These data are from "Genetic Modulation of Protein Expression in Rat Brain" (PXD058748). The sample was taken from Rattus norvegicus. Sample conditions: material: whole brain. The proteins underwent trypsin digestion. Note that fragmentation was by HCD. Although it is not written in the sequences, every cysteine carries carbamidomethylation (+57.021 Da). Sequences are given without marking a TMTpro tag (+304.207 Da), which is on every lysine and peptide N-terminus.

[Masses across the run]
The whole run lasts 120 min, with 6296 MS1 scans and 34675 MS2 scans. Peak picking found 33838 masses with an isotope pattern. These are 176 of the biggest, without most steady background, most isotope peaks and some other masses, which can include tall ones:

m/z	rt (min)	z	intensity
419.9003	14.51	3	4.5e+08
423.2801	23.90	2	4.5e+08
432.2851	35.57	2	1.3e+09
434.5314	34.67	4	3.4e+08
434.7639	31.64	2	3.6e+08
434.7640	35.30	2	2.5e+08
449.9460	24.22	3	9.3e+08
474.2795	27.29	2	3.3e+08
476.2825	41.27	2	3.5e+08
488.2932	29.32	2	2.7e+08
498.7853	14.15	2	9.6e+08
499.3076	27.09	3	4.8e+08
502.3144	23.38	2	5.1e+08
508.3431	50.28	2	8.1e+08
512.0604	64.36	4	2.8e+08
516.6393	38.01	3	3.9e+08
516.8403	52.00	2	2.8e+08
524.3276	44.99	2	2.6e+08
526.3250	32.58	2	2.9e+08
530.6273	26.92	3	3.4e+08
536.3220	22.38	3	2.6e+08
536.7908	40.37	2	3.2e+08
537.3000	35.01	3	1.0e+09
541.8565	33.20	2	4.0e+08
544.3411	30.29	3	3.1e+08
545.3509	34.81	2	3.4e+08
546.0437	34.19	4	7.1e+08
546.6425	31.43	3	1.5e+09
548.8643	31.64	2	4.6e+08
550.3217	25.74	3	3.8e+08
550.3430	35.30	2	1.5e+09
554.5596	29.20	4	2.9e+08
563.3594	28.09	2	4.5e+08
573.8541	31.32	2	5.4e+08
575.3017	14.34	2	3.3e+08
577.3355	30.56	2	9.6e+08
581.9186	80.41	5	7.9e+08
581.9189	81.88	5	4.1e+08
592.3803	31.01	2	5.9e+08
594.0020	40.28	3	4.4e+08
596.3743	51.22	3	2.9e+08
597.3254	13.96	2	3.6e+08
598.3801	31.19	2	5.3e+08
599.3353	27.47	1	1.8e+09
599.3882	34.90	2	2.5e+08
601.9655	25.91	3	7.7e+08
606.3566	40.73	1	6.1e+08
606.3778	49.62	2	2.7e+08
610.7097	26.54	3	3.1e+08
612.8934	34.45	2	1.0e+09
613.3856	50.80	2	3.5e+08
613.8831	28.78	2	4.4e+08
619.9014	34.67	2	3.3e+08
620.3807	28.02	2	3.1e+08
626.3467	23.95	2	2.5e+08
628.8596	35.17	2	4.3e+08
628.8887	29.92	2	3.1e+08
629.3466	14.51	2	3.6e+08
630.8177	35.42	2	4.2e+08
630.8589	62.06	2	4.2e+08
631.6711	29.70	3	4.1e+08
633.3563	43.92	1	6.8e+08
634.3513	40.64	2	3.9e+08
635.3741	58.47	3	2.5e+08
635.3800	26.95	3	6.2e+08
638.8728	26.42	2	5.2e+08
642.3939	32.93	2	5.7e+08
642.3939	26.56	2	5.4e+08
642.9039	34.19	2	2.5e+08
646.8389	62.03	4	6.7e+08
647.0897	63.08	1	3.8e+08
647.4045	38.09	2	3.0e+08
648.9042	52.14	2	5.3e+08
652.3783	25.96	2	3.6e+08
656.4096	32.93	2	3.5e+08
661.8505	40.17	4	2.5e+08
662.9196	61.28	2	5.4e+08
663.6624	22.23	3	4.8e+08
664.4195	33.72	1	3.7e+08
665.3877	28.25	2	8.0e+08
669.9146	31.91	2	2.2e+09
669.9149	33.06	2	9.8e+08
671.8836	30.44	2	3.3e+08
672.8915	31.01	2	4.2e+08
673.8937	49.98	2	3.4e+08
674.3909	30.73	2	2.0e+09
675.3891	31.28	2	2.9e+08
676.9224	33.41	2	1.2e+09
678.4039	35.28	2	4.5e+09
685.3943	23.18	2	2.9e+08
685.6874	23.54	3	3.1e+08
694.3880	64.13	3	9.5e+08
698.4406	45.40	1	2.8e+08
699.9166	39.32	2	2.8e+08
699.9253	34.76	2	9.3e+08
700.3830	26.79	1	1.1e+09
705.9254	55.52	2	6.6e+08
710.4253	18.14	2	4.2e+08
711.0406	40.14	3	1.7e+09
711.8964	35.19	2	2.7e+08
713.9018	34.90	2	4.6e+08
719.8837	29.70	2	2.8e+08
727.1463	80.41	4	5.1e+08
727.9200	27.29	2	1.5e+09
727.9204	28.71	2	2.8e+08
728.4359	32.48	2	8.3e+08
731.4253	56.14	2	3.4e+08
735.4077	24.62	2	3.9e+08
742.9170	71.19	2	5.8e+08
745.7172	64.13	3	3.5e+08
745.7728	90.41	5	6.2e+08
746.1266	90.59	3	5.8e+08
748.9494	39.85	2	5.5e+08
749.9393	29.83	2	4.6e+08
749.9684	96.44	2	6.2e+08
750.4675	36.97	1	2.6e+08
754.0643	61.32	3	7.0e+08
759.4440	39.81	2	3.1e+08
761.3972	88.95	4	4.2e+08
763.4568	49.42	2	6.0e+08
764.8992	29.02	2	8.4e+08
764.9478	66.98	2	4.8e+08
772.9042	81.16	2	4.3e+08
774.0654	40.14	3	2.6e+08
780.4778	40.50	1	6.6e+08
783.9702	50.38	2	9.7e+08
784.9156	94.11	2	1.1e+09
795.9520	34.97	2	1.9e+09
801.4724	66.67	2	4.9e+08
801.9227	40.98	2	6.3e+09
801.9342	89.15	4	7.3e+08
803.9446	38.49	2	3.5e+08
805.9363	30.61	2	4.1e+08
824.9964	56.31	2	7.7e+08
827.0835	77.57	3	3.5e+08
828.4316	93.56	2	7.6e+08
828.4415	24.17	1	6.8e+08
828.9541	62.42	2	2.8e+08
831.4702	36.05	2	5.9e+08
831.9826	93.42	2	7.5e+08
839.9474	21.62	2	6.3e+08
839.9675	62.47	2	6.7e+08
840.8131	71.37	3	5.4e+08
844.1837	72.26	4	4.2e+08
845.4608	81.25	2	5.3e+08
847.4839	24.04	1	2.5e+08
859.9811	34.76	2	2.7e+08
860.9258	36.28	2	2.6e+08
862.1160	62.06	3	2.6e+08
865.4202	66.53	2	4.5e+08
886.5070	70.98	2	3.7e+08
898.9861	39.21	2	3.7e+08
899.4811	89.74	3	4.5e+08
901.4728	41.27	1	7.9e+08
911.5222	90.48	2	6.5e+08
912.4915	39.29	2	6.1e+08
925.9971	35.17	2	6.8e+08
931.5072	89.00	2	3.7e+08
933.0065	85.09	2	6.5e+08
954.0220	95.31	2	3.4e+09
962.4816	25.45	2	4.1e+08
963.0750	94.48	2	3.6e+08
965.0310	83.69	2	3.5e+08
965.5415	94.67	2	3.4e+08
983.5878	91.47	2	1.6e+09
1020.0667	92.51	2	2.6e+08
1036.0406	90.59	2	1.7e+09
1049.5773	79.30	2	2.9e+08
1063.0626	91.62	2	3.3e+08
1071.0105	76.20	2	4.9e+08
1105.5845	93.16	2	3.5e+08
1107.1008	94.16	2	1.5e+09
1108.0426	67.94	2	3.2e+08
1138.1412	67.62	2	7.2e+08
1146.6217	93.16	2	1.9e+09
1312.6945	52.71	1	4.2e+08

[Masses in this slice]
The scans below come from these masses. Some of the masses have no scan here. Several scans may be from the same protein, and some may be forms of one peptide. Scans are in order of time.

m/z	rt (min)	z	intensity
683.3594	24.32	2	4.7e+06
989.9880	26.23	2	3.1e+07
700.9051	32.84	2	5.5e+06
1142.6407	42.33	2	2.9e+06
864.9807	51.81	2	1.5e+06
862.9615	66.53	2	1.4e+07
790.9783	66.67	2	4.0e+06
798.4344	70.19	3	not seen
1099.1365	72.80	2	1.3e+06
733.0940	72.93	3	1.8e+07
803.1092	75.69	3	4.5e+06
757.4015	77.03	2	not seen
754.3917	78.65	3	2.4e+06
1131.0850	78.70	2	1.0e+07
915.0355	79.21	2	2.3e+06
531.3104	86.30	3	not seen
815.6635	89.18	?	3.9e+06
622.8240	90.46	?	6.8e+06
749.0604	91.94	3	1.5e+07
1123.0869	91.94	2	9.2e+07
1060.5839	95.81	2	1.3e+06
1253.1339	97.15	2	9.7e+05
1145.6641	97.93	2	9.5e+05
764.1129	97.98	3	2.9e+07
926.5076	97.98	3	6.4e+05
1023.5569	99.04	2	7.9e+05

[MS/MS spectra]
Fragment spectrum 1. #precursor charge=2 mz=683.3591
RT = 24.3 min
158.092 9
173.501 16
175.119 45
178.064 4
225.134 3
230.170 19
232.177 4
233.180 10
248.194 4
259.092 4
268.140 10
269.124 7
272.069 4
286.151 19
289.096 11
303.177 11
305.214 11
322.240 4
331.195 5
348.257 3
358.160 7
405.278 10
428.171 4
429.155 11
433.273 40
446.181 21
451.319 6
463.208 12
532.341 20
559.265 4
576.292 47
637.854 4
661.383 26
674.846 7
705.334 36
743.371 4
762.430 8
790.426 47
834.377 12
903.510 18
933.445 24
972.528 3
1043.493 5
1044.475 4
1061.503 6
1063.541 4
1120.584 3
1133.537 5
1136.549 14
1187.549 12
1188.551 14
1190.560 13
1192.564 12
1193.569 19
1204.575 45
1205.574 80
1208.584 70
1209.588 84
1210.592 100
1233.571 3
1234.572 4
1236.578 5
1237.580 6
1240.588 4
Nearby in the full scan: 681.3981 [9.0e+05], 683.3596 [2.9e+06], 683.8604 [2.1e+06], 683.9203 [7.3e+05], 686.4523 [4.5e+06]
Proposed sequence: QVEELCQR (99%)
Ion assignments: b4 = 790.426 | y4 = 576.292 | y1 = 175.119 | b1 = 433.273 | y5 = 705.334 | b3 = 661.383 | y7 = 933.445 | y3-NH3 = 446.181 | b2 = 532.341 | y2-NH3 = 286.151 | b5 = 903.510 | y6 = 834.377 | y3 = 463.208 | y2 = 303.177 | whole tag = 305.214 | a1 = 405.278 | y1-NH3 = 158.092 | a4 = 762.430 | internal-VEE = 358.160 | p-NH3++ = 674.846 | y4-NH3 = 559.265 | b6 = 1063.541

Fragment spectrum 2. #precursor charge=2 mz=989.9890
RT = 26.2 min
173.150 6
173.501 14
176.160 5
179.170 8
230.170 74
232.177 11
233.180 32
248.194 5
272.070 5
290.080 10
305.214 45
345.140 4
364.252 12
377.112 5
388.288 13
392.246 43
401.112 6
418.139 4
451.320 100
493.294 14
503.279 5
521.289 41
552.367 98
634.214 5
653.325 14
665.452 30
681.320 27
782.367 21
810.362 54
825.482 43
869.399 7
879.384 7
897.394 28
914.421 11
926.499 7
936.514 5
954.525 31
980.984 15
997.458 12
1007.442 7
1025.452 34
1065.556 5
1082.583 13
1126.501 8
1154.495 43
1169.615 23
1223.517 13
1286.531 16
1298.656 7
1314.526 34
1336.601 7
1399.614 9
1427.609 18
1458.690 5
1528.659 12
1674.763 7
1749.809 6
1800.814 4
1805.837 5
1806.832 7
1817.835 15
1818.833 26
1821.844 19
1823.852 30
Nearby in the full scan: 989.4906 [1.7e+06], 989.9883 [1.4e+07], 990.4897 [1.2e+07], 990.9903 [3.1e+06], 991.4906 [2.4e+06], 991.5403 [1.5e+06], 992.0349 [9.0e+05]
Proposed sequence: SECESQECITK (99%)
Ion assignments: y1 = 451.320 | y2 = 552.367 | b4 = 810.362 | whole tag = 305.214 | y4 = 825.482 | b1 = 392.246 | b7 = 1154.495 | b2 = 521.289 | b8 = 1314.526 | b6 = 1025.452 | y5 = 954.525 | y3 = 665.452 | b5 = 897.394 | b3 = 681.320 | y7 = 1169.615 | a4 = 782.367 | b9 = 1427.609 | a8 = 1286.531 | p-H2O++ = 980.984 | a2 = 493.294 | a3 = 653.325 | y6 = 1082.583 | a1 = 364.252 | a6 = 997.458 | b10 = 1528.659 | internal-EC = 290.080 | a9 = 1399.614 | a7 = 1126.501 | b6-H2O = 1007.442 | a5 = 869.399 | y8 = 1298.656 | b5-H2O = 879.384 | internal-EC-H2O = 272.070 | y5-H2O = 936.514 | y6-NH3 = 1065.556 | internal-CES = 377.112 | y9 = 1458.690 | b2-H2O = 503.279 | internal-ESQ = 345.140 | internal-QEC = 418.139

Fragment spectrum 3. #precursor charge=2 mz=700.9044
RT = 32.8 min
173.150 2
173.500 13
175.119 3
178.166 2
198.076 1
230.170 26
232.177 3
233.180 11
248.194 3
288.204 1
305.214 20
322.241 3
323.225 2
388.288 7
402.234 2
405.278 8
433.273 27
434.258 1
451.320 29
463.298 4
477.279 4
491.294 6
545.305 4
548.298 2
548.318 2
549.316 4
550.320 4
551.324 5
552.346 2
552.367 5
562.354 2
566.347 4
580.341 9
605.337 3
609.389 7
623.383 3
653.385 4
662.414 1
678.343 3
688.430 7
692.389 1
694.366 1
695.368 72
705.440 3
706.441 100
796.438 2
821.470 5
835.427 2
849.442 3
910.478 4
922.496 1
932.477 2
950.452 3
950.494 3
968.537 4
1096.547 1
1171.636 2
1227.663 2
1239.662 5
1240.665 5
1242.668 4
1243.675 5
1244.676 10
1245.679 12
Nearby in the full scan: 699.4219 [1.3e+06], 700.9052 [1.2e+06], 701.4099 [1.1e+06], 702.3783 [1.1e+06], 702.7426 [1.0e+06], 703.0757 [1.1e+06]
Proposed sequence: QDFPGTK (99%)
Ion assignments: y4 = 706.441 | b3 = 695.368 | y1 = 451.320 | b1 = 433.273 | whole tag = 305.214 | a1 = 405.278 | y4-H2O = 688.430 | y3 = 609.389 | y2 = 552.367 | y6 = 968.537 | b3-NH3 = 678.343 | b5 = 849.442 | b6 = 950.494 | b2 = 548.298 | b6-H2O = 932.477 | p-NH3++ = 692.389 | a6 = 922.496

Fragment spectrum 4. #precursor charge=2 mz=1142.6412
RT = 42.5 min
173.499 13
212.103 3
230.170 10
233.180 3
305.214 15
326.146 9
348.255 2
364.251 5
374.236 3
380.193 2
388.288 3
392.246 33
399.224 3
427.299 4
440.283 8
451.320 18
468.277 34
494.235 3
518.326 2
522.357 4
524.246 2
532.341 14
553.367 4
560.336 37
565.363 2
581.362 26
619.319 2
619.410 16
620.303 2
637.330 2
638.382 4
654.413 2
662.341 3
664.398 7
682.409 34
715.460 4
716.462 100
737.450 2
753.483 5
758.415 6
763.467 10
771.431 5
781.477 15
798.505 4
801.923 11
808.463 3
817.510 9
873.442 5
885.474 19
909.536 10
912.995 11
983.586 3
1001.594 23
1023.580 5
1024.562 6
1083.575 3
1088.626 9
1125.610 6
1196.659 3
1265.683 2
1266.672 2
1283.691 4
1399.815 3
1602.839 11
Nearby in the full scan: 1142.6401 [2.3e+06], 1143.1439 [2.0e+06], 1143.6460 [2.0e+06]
Proposed sequence: SPAPNNPTLSPSTPPAK (99%)
Ion assignments: y4 = 716.462 | b3 = 560.336 | b1 = 392.246 | y7 = 1001.594 | b6 = 885.474 | y1 = 451.320 | y3 = 619.410 | whole tag = 305.214 | a3 = 532.341 | y5 = 817.510 | internal-PNN = 326.146 | y8 = 1088.626 | b5 = 771.431 | a1 = 364.251 | b10 = 1283.691 | y2 = 522.357 | b9 = 1196.659 | b8 = 1083.575 | internal-PN = 212.103 | internal-PAPNN = 494.235 | y11 = 1399.815 | internal-PTLS = 399.224 | y7-H2O = 983.586 | b10-NH3 = 1266.672 | internal-PAPN = 380.193 | internal-PNNPT = 524.246 | internal-PNNPTL = 637.330 | b10-H2O = 1265.683

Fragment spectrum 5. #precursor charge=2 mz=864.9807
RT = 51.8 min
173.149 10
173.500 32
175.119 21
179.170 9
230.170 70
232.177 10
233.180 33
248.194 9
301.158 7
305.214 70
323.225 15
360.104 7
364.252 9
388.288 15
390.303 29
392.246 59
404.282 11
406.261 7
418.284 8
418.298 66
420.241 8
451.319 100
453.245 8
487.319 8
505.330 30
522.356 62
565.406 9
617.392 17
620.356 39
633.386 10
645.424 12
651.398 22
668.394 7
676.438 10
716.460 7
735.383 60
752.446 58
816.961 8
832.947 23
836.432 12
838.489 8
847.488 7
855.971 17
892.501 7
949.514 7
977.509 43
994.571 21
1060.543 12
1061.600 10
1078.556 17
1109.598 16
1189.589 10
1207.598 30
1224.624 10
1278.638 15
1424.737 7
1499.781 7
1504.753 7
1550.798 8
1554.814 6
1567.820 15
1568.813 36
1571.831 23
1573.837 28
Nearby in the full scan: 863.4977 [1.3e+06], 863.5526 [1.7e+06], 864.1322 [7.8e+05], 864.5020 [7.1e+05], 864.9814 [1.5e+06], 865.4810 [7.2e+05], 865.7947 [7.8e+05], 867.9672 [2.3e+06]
Proposed sequence: SIDDEITEAK (99%)
Ion assignments: y1 = 451.319 | whole tag = 305.214 | y2 = 522.356 | b4 = 735.383 | b1 = 392.246 | y4 = 752.446 | b6 = 977.509 | b3 = 620.356 | b2 = 505.330 | b8 = 1207.598 | y3 = 651.398 | y6 = 994.571 | p-H2O++ = 855.971 | b7 = 1078.556 | y7 = 1109.598 | b9 = 1278.638 | b7-H2O = 1060.543 | y8 = 1224.624 | y3-H2O = 633.386 | b8-H2O = 1189.589 | a1 = 364.252 | b2-H2O = 487.319 | internal-DDE = 360.104 | a6 = 949.514

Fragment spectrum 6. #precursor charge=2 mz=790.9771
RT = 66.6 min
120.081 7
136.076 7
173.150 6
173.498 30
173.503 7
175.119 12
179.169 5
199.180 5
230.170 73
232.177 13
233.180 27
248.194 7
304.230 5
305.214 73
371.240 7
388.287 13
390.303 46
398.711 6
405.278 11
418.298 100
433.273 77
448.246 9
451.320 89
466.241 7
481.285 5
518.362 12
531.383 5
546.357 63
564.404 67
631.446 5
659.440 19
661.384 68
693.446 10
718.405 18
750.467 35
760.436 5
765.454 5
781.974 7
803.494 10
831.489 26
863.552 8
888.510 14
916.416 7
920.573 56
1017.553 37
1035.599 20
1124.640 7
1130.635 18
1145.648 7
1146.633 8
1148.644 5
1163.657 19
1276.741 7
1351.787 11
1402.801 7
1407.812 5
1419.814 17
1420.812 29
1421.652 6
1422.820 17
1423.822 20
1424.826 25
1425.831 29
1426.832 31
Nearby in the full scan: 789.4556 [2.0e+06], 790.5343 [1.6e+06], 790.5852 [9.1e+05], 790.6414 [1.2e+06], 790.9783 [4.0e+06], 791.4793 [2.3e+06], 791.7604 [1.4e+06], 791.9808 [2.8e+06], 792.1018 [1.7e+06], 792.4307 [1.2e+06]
Proposed sequence: IQDGLGELK (99%)
Ion assignments: b1 = 418.298 | y1 = 451.320 | whole tag = 305.214 | b3 = 661.384 | y2 = 564.404 | b2 = 546.357 | y6 = 920.573 | a1 = 390.303 | b7 = 1017.553 | y4 = 750.467 | b5 = 831.489 | y7 = 1035.599 | y8 = 1163.657 | b8 = 1130.635 | b4 = 718.405 | b6 = 888.510 | a2 = 518.362 | y3 = 693.446 | a5 = 803.494 | y8-NH3 = 1146.633 | y5 = 863.552 | p-H2O++ = 781.974 | y8-H2O = 1145.648

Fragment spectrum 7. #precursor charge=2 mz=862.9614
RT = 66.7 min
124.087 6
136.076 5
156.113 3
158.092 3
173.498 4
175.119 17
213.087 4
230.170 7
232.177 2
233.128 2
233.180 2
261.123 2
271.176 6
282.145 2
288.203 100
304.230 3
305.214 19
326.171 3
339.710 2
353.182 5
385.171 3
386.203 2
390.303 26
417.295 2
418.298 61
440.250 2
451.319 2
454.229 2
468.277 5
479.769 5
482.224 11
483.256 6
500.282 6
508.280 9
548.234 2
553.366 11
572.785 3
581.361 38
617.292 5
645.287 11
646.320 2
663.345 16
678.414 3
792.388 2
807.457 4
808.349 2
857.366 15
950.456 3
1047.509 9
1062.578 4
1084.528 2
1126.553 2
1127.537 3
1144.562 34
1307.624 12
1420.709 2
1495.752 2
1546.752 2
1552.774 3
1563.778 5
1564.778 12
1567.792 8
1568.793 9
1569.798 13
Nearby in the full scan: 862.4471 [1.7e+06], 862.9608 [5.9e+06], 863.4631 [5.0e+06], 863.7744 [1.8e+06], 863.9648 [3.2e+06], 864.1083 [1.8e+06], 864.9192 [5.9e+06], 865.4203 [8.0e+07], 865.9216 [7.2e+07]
Proposed sequence: LYPPSAEYPDLR (99%)
Ion assignments: y2 = 288.203 | b1 = 418.298 | b2 = 581.361 | y10 = 1144.562 | a1 = 390.303 | whole tag = 305.214 | y1 = 175.119 | y5 = 663.345 | y11 = 1307.624 | internal-PPSAEY = 645.287 | internal-PPSAE = 482.224 | a2 = 553.366 | y9 = 1047.509 | y2-NH3 = 271.176 | y4 = 500.282 | y4-NH3 = 483.256 | internal-PPSA = 353.182 | Imm-Y = 136.076 | internal-PD = 213.087 | b7 = 1062.578 | y10-NH3 = 1127.537 | y10++ = 572.785 | b3 = 678.414 | y8 = 950.456 | y1-NH3 = 158.092 | internal-PDL = 326.171 | internal-PSAE = 385.171 | internal-PSAEY = 548.234 | internal-YP-CO = 233.128 | y10-H2O = 1126.553 | y3-NH3 = 386.203 | y6 = 792.388 | internal-PPS = 282.145 | y5-NH3 = 646.320 | internal-YP = 261.123

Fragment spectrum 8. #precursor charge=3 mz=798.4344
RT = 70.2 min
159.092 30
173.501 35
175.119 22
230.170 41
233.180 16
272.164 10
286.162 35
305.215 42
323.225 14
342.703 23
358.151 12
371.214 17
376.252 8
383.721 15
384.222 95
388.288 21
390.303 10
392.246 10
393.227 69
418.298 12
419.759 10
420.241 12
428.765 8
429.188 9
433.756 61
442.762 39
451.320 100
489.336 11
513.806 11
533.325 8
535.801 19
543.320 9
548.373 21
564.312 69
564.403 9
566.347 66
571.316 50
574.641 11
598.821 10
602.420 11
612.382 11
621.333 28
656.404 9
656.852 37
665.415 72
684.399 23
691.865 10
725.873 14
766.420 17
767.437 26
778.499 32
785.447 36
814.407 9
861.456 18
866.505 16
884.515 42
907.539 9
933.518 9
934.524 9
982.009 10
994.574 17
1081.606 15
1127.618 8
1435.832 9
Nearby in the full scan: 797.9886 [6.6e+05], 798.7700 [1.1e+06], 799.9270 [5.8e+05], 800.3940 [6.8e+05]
Proposed sequence: EHLTVWGNASSEIVDK (99%)
Ion assignments: y1 = 451.320 | b4-H2O++ = 384.222 | y3 = 665.415 | b4++ = 393.227 | b7++ = 564.312 | y2 = 566.347 | b5-H2O++ = 433.756 | b2 = 571.316 | b5 = 884.515 | whole tag = 305.215 | b5++ = 442.762 | b9++ = 656.852 | b4 = 785.447 | b2++ = 286.162 | y4 = 778.499 | Imm-W = 159.092 | b8++ = 621.333 | b4-H2O = 767.437 | b3 = 684.399 | b3++ = 342.703 | b6++ = 535.801 | y6 = 994.574 | b5-H2O = 866.505 | y7 = 1081.606 | internal-WGN = 358.151 | internal-WGNA = 429.188 | y5 = 907.539 | a3 = 656.404 | a2 = 543.320 | b7 = 1127.618

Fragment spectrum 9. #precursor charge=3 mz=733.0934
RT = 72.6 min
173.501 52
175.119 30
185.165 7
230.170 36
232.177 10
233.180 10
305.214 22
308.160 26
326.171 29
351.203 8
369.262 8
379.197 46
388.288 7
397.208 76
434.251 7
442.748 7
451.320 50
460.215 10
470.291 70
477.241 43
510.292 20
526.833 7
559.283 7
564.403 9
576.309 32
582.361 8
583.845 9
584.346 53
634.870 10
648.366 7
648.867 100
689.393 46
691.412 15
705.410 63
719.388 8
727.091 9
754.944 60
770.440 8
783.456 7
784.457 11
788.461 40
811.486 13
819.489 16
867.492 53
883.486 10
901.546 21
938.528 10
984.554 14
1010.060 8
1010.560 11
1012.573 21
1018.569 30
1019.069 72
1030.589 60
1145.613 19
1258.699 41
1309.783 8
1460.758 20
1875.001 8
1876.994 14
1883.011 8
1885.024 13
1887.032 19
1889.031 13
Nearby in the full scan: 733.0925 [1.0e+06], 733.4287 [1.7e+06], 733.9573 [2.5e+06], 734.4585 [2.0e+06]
Proposed sequence: KSDIDEIVLVGGSTR (99%)
Ion assignments: b6++ = 648.867 | b3++ = 470.291 | b7++ = 705.410 | y10 = 1030.589 | b8++ = 754.944 | b5++ = 584.346 | y7 = 689.393 | y5 = 477.241 | y12 = 1258.699 | y8 = 788.461 | y6 = 576.309 | y1 = 175.119 | whole tag = 305.214 | y10-H2O = 1012.573 | y9 = 901.546 | y14 = 1460.758 | y11 = 1145.613 | b9++ = 811.486 | y5-NH3 = 460.215 | p-H2O+++ = 727.091 | b1++ = 369.262 | b4++ = 526.833 | y6-NH3 = 559.283

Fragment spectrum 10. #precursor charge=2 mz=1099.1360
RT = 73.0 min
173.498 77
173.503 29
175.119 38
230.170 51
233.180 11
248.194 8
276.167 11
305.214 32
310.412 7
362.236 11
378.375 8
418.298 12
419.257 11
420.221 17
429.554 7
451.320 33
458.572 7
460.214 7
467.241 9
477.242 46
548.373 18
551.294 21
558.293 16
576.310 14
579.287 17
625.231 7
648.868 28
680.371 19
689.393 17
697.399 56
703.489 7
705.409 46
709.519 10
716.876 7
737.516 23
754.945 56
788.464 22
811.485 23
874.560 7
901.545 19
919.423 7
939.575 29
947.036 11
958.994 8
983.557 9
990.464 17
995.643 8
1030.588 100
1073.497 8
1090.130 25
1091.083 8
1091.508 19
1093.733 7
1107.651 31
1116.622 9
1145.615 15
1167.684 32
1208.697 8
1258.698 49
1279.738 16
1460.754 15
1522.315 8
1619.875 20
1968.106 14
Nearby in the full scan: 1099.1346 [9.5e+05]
The same neutral mass as scan 9, at another charge and at about the same time. Recurring here: scan 9's y6, y7, y8, y9, y10, y11, y12 and y14.
Proposed sequence: KSDIDEIVLVGGSTR (99%)
Ion assignments: y10 = 1030.588 | b8++ = 754.945 | y12 = 1258.698 | y5 = 477.242 | b7++ = 705.409 | y1 = 175.119 | whole tag = 305.214 | b5 = 1167.684 | b3 = 939.575 | p-H2O++ = 1090.130 | b1 = 737.516 | b9++ = 811.485 | y8 = 788.464 | y9 = 901.545 | y7 = 689.393 | y4 = 420.221 | y6-H2O = 558.293 | y11 = 1145.615 | y14 = 1460.754 | y6 = 576.310 | y2 = 276.167 | a1 = 709.519 | y5-NH3 = 460.214
Probably co-isolated: GGCPGGEATPSLLPPLGGTR/2 at m/z 1099.58, with b2 = 419.257 | b3 = 579.287 | y7 = 697.399 | b7 = 919.423 | b8 = 990.464 | b9 = 1091.508 | y11 = 1107.651 | y12 = 1208.697 | y13 = 1279.738 | y17 = 1619.875

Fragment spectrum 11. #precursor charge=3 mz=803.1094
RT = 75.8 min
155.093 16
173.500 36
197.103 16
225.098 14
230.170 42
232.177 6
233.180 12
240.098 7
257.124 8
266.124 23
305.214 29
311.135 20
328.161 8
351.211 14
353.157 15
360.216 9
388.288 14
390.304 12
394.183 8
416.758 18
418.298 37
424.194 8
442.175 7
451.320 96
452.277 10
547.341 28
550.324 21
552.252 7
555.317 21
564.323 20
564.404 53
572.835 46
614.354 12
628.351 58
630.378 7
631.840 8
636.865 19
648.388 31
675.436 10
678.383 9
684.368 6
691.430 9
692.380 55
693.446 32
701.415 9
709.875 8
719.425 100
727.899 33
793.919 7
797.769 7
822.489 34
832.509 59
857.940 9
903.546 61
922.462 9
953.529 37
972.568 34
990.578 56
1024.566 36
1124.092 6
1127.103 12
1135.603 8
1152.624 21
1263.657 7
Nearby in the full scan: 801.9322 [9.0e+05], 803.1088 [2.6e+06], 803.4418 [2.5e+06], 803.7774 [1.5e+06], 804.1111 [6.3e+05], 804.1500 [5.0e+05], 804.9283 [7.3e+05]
Proposed sequence: LETAIASHQQAMEELK (99%)
Ion assignments: b4 = 719.425 | y1 = 451.320 | b6 = 903.546 | b5 = 832.509 | b9++ = 628.351 | b7 = 990.578 | b10++ = 692.380 | y2 = 564.404 | b1 = 418.298 | y5 = 953.529 | y6 = 1024.566 | b7-H2O = 972.568 | y4 = 822.489 | b11++ = 727.899 | y3 = 693.446 | b3 = 648.388 | whole tag = 305.214 | b2 = 547.341 | internal-HQ = 266.124 | b8-H2O++ = 555.317 | y7 = 1152.624 | b8++ = 564.323 | internal-SH-CO = 197.103 | internal-SHQ = 353.157 | internal-SH = 225.098 | a1 = 390.304 | y3-H2O = 675.436 | a4 = 691.430 | b13++ = 857.940 | b14++ = 922.462 | b4-H2O = 701.415 | internal-QQ = 257.124 | y7-NH3 = 1135.603 | internal-ASHQ = 424.194 | y8-H2O++ = 631.840 | internal-HQQ = 394.183 | internal-QQA = 328.161 | b3-H2O = 630.378 | y8-NH3 = 1263.657

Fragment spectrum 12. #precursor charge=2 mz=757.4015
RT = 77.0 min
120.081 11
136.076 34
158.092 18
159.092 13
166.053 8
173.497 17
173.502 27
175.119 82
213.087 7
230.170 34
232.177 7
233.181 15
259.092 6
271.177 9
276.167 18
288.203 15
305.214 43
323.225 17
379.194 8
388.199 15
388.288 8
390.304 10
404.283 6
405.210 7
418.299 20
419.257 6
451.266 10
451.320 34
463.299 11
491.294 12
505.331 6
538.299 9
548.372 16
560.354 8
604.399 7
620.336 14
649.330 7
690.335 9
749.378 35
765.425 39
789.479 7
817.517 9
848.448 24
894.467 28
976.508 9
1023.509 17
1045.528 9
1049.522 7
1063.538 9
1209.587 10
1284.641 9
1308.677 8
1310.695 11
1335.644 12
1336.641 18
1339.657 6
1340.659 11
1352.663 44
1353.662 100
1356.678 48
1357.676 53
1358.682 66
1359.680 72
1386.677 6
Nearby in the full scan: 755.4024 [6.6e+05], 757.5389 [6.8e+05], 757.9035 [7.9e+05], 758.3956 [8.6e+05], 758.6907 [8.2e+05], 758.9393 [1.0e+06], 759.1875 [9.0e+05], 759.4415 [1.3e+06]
Proposed sequence: WEEVQSYIR (99%)
Ion assignments: y1 = 175.119 | whole tag = 305.214 | y6 = 765.425 | b3 = 749.378 | Imm-Y = 136.076 | y7 = 894.467 | b4 = 848.448 | y1-NH3 = 158.092 | y8 = 1023.509 | y2 = 288.203 | b2 = 620.336 | Imm-W = 159.092 | b1 = 491.294 | a1 = 463.299 | y3 = 451.266 | b6 = 1063.538 | y2-NH3 = 271.177 | b5 = 976.508 | b6-H2O = 1045.528 | y4 = 538.299 | y5-NH3 = 649.330

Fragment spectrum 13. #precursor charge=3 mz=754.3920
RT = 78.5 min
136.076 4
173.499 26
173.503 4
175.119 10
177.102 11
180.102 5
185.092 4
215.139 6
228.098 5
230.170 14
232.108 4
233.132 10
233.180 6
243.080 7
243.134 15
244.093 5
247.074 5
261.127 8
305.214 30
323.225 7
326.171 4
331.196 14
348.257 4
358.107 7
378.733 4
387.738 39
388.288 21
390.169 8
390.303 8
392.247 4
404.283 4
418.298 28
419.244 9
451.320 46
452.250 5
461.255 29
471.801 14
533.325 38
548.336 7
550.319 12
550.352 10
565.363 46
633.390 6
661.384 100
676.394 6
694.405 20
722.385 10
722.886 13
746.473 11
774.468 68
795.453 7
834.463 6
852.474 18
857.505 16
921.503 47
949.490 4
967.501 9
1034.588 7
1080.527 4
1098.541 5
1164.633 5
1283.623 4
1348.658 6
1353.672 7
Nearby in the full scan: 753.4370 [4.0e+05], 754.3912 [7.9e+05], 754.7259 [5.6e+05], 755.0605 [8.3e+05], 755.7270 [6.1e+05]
Proposed sequence: IDQLM[+15.9949]IEMDGTENK (99%)
Ion assignments: b3 = 661.384 | b4 = 774.468 | b5 = 921.503 | y1 = 451.320 | y2 = 565.363 | b2 = 533.325 | whole tag = 305.214 | b1 = 418.298 | y3 = 694.405 | y5 = 852.474 | b5-CH4SO = 857.505 | internal-IE = 243.134 | a4 = 746.473 | internal-LM[+15.9949]-CO = 233.132 | y6 = 967.501 | internal-LM[+15.9949] = 261.127 | internal-M[+15.9949]IE = 390.169 | a1 = 390.303 | y4 = 795.453 | y2-NH3 = 548.336 | b6 = 1034.588 | a3 = 633.390 | y5-H2O = 834.463 | y3-H2O = 676.394 | internal-IE-CO = 215.139 | internal-DQ = 244.093 | y7 = 1098.541 | internal-MD = 247.074 | y6-H2O = 949.490 | y7-H2O = 1080.527

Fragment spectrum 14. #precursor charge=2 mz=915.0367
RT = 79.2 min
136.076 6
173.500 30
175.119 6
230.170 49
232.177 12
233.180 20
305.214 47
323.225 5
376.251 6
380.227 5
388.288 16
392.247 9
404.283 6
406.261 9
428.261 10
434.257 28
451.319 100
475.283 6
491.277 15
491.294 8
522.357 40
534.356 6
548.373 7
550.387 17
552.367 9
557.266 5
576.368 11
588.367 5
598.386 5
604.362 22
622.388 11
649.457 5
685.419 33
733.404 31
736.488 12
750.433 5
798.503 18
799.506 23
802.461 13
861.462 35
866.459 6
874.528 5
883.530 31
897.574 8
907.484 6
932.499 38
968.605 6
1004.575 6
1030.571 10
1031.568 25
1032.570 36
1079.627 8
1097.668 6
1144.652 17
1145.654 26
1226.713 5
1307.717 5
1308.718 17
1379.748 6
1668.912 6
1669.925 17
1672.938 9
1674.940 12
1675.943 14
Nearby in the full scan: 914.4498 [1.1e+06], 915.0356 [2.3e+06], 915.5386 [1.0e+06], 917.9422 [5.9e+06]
Proposed sequence: EGLEQAVLYAK (99%)
Ion assignments: y1 = 451.319 | whole tag = 305.214 | y2 = 522.357 | b6 = 932.499 | b5 = 861.462 | y3 = 685.419 | b4 = 733.404 | b1 = 434.257 | b7 = 1031.568 | b3 = 604.362 | y4 = 798.503 | b8 = 1144.652 | b2 = 491.277 | a3 = 576.368 | a1 = 406.261 | y5 = 897.574 | Imm-Y = 136.076 | y6 = 968.605 | b9 = 1307.717

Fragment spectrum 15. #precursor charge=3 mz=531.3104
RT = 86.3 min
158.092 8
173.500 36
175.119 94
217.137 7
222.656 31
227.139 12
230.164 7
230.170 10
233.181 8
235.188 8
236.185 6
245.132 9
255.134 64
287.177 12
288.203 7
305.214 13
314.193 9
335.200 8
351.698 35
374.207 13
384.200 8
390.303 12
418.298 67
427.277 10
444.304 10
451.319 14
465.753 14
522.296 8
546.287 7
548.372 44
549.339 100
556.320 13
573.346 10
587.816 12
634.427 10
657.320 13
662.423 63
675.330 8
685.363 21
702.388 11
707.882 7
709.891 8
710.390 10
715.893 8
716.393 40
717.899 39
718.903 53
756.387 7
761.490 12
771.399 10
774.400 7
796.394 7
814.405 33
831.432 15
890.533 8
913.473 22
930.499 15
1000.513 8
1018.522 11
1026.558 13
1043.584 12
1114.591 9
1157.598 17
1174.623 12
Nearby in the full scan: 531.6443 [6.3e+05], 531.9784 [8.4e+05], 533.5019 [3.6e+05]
Proposed sequence: LMLVEEELRR (99%)
Ion assignments: b2 = 549.339 | y1 = 175.119 | b1 = 418.298 | b3 = 662.423 | y5++ = 351.698 | y6-NH3 = 814.405 | y3++ = 222.656 | y7-NH3 = 913.473 | y5-NH3 = 685.363 | y9-NH3 = 1157.598 | y7 = 930.499 | y6 = 831.432 | y7++ = 465.753 | y4-NH3 = 556.320 | whole tag = 305.214 | y8-NH3 = 1026.558 | y9 = 1174.623 | y9++ = 587.816 | y4++ = 287.177 | y8 = 1043.584 | a1 = 390.303 | b4 = 761.490 | y5 = 702.388 | y3-NH3 = 427.277 | y3 = 444.304 | a3 = 634.427 | y4 = 573.346 | internal-ML = 245.132 | y2-NH3 = 314.193 | y8++ = 522.296 | b5 = 890.533 | y1-NH3 = 158.092 | internal-ML-CO = 217.137

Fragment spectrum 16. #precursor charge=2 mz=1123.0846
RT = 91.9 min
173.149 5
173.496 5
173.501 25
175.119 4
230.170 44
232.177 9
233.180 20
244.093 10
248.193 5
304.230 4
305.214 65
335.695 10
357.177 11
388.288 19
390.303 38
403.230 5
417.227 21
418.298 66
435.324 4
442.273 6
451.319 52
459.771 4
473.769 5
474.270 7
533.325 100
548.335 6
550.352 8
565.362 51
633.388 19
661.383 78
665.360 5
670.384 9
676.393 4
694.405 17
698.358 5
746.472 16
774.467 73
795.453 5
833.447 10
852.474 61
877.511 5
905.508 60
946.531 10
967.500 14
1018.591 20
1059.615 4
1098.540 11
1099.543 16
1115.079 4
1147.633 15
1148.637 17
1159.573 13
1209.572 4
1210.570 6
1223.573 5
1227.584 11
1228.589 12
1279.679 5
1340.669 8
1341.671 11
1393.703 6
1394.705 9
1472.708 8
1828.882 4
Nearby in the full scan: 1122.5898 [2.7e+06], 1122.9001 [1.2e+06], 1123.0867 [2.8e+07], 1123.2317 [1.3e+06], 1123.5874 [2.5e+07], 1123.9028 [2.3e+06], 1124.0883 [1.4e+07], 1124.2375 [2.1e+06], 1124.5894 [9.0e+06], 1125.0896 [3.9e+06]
Relative to scan 13, this peptide measures about 16.00 Da lighter. Shared peaks include scan 13's b4, y1, y2, y3, y4, y5, y6 and y7. Shifted by that mass: that scan's b5 to 905.508, b6 to 1018.591.
Proposed sequence: IDQLMIEMDGTENK (99%)
Ion assignments: b2 = 533.325 | b3 = 661.383 | b4 = 774.467 | b1 = 418.298 | whole tag = 305.214 | y5 = 852.474 | b5 = 905.508 | y1 = 451.319 | y2 = 565.362 | a1 = 390.303 | b6 = 1018.591 | a3 = 633.388 | y3 = 694.405 | b7 13C = 1148.637 | a4 = 746.472 | b7 = 1147.633 | y6 = 967.500 | y8 13C = 1228.589 | y8 = 1227.584 | y7 = 1098.540 | y9 13C = 1341.671 | internal-DQL = 357.177 | internal-DQ = 244.093 | b9 13C = 1394.705 | y9 = 1340.669 | b9 = 1393.703 | y8-H2O 13C = 1210.570 | y2-NH3 = 548.335 | a5 = 877.511 | y4 = 795.453 | y8-H2O = 1209.572 | y3-H2O = 676.393

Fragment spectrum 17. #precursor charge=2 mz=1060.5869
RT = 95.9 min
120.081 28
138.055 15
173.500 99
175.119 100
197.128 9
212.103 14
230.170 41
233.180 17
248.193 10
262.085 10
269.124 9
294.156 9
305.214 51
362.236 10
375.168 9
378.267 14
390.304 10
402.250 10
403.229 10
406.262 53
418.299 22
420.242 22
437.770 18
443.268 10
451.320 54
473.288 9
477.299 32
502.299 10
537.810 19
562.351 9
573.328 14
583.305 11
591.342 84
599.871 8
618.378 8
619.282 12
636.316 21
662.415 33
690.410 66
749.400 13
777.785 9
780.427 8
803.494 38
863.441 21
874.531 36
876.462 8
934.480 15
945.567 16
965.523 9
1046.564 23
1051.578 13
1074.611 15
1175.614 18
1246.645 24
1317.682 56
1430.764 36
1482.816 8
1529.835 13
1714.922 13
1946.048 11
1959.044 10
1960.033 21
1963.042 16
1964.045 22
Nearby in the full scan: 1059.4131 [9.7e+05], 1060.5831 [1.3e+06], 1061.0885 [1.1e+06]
Proposed sequence: TANVIAAEAVTCLVIDR (99%)
Ion assignments: y1 = 175.119 | b3 = 591.342 | b4 = 690.410 | y12 = 1317.682 | b1 = 406.262 | whole tag = 305.214 | b5 = 803.494 | b6 = 874.531 | y13 = 1430.764 | a4 = 662.415 | b2 = 477.299 | y11 = 1246.645 | y9 = 1046.564 | y10 = 1175.614 | b7 = 945.567 | b8 = 1074.611 | a1 = 378.267 | b3-H2O = 573.328 | y14 = 1529.835 | y16 = 1714.922 | p-H2O++ = 1051.578 | b16 = 1946.048 | y3 = 403.229 | internal-TC = 262.085 | y4 = 502.299 | internal-TCL = 375.168 | y7 = 876.462

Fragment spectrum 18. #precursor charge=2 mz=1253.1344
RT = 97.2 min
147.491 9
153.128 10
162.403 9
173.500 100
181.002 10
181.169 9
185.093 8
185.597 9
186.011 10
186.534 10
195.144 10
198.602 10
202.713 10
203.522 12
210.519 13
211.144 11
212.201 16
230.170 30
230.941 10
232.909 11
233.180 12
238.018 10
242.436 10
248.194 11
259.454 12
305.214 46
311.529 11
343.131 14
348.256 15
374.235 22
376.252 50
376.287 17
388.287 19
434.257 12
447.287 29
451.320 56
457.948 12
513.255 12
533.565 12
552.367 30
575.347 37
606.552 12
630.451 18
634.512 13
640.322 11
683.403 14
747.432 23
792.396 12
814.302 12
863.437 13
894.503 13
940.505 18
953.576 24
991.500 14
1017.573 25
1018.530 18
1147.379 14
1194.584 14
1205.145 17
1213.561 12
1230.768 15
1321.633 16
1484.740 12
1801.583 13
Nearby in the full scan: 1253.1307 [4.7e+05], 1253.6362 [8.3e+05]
Proposed sequence: AAQTAEDAMQIMEQMTK (99%)
Ion assignments: y1 = 451.320 | b1 = 376.252 | whole tag = 305.214 | b3 = 575.347 | y2 = 552.367 | b2 = 447.287 | b5 = 747.432 | y5 = 940.505 | b10 = 1321.633 | a1 = 348.256 | y3 = 683.403 | b7 = 991.500

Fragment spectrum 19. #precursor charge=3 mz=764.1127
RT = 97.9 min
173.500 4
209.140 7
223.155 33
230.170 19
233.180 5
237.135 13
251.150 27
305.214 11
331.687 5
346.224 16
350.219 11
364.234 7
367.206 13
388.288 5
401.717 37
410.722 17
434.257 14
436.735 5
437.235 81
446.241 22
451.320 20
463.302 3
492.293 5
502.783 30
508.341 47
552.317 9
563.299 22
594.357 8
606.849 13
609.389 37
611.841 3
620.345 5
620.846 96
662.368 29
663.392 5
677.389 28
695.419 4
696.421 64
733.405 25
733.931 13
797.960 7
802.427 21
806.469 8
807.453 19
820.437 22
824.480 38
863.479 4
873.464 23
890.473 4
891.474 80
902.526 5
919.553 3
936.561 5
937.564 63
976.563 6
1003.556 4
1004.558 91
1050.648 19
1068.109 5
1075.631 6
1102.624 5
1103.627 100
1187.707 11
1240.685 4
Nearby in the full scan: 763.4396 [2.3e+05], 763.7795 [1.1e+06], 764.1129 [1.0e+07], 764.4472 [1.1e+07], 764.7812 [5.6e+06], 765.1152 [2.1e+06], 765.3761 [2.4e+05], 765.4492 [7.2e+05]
Proposed sequence: EEVASALVHILQSTGK (99%)
Ion assignments: b8 = 1103.627 | b9++ = 620.846 | b7 = 1004.558 | b6 = 891.474 | y4 = 696.421 | y6 = 937.564 | y2 = 508.341 | y5 = 824.480 | y3 = 609.389 | internal-HI-CO = 223.155 | b3 = 662.368 | b10++ = 677.389 | internal-HI = 251.150 | b4 = 733.405 | b6-H2O = 873.464 | b2 = 563.299 | b5 = 820.437 | b5-H2O = 802.427 | y1 = 451.320 | y7 = 1050.648 | y5-NH3 = 807.453 | b1 = 434.257 | b11++ = 733.931 | internal-VH = 237.135 | internal-LVH = 350.219 | whole tag = 305.214 | y8 = 1187.707 | y8++ = 594.357 | y5-H2O = 806.469 | internal-HIL = 364.234 | internal-VH-CO = 209.140 | b12++ = 797.960 | a7 = 976.563 | a8 = 1075.631 | internal-HILQ = 492.293 | a6 = 863.479 | b9 = 1240.685 | internal-LVHI = 463.302 | y6-H2O = 919.553 | b9-H2O++ = 611.841

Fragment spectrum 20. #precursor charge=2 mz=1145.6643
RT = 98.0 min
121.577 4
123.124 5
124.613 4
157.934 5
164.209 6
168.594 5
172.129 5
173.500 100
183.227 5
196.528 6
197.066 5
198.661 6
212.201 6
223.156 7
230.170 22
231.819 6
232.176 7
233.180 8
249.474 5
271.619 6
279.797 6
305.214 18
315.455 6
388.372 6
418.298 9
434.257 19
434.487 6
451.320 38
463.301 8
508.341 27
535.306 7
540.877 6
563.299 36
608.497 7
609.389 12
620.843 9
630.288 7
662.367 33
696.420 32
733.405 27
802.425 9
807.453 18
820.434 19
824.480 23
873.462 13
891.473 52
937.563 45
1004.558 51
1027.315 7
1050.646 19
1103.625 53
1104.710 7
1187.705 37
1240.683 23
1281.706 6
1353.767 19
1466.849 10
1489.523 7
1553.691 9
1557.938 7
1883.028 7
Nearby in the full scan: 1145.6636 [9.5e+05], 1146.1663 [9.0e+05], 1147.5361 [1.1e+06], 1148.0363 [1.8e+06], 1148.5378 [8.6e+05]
Same neutral mass as scan 19, at another charge and at about the same time. Recurring here: that scan's y1, y2, y3, y4, y5, y6, y7 and y8.
Proposed sequence: EEVASALVHILQSTGK (99%)
Ion assignments: b8 = 1103.625 | b6 = 891.473 | b7 = 1004.558 | y6 = 937.563 | y1 = 451.320 | y8 = 1187.705 | b2 = 563.299 | b3 = 662.367 | y4 = 696.420 | y2 = 508.341 | b4 = 733.405 | b9 = 1240.683 | y5 = 824.480 | b10 = 1353.767 | b5 = 820.434 | b1 = 434.257 | y7 = 1050.646 | y5-NH3 = 807.453 | whole tag = 305.214 | b6-H2O = 873.462 | y3 = 609.389 | b11 = 1466.849 | b5-H2O = 802.425 | b9++ = 620.843 | internal-LVHI = 463.301 | y12 = 1557.938 | a2 = 535.306

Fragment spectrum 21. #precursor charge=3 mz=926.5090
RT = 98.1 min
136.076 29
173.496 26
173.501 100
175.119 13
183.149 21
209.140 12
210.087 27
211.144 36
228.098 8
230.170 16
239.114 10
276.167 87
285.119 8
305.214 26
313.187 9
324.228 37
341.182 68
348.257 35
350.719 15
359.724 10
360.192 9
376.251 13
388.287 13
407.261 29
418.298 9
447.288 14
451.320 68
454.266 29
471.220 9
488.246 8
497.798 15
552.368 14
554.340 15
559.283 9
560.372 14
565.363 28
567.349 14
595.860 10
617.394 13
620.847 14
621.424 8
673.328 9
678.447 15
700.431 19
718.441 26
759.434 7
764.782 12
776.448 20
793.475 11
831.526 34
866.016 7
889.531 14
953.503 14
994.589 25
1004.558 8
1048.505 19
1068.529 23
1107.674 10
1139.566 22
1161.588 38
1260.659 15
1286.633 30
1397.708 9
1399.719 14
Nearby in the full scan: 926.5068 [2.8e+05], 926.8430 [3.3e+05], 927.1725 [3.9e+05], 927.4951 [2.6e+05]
Proposed sequence: AALGTLYLTATHVIFVENAPDTR (99%)
Ion assignments: y2 = 276.167 | y10 = 1161.588 | a1 = 348.257 | b6 = 831.526 | Imm-Y = 136.076 | whole tag = 305.214 | b5 = 718.441 | b7 = 994.589 | b5-H2O = 700.431 | y9 = 1048.505 | y11 = 1260.659 | b2 = 447.288 | b3 = 560.372 | b4 = 617.394 | b1 = 376.251 | y1 = 175.119 | b8 = 1107.674 | y5 = 559.283 | y12 = 1397.708 | y4-NH3 = 471.220 | y6 = 673.328 | y4 = 488.246 | b12++ = 759.434

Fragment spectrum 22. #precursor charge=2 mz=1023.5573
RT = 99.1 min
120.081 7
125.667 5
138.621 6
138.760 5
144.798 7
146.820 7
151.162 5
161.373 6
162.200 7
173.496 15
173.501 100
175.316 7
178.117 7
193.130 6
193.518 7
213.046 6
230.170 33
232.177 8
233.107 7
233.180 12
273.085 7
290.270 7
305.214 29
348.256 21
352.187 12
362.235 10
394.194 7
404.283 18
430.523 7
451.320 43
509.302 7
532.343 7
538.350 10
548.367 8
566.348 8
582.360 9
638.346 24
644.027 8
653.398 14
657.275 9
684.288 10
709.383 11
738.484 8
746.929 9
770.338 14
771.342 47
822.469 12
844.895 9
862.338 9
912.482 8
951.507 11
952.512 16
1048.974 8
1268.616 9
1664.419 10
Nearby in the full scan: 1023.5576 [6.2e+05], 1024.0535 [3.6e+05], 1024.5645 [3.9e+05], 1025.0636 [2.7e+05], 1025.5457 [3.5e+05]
Proposed sequence: GFEALEALEEAMK (99%)
Ion assignments: y1 = 451.320 | whole tag = 305.214 | b3 = 638.346 | y3 = 653.398 | b5 = 822.469 | b6 = 951.507 | b4 = 709.383 | b1 = 362.235 | y2 = 582.360 | b2 = 509.302 | Imm-F = 120.081

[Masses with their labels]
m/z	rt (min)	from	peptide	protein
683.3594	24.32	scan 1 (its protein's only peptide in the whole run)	QVEELCQR	Rnf40 (rests on one peptide)
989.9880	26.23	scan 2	SECESQECITK	Lancl2
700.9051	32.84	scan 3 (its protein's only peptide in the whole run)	QDFPGTK	Tut7 (rests on one peptide)
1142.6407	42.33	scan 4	SPAPNNPTLSPSTPPAK	Mybbp1a
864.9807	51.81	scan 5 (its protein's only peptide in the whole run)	SIDDEITEAK	Prkaa1 (rests on one peptide)
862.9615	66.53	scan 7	LYPPSAEYPDLR	Ckmt1
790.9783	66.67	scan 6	IQDGLGELK	Cul1
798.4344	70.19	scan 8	EHLTVWGNASSEIVDK	Gdpd1
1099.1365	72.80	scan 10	KSDIDEIVLVGGSTR	Hspa5
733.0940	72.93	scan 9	KSDIDEIVLVGGSTR	Hspa5
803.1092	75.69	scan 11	LETAIASHQQAMEELK	Clip1
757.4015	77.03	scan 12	WEEVQSYIR	Ktn1
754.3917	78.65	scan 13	IDQLM[+15.9949]IEMDGTENK	Eno1
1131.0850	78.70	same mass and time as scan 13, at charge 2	IDQLM[+15.9949]IEMDGTENK	Eno1
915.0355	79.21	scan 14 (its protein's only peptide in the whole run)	EGLEQAVLYAK	Hyi (rests on one peptide)
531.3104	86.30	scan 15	LMLVEEELRR	Syngap1
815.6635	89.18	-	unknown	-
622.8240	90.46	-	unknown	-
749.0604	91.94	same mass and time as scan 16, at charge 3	IDQLMIEMDGTENK	Eno1
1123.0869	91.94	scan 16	IDQLMIEMDGTENK	Eno1
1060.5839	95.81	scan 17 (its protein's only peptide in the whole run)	TANVIAAEAVTCLVIDR	Prkg1 (rests on one peptide)
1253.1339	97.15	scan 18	AAQTAEDAMQIMEQMTK	Clip1
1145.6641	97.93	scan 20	EEVASALVHILQSTGK	Syngap1
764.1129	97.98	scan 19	EEVASALVHILQSTGK	Syngap1
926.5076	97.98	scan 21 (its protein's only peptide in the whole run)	AALGTLYLTATHVIFVENAPDTR	Mtmr7 (rests on one peptide)
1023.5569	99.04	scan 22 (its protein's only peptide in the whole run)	GFEALEALEEAMK	Parp3 (rests on one peptide)

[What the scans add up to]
- Scans 11 and 18: 2 peptides of CAP-Gly domain-containing linker protein 1 (Clip1, Q9JK25). These scans cover residues 615-630 and 957-973 of its 1320 residues.
- Scans 15, 19 and 20: 2 peptides of Ras/Rap GTPase-activating protein SynGAP (Syngap1, Q9QUH6). These scans cover residues 445-460 and 1266-1275 of its 1308 residues.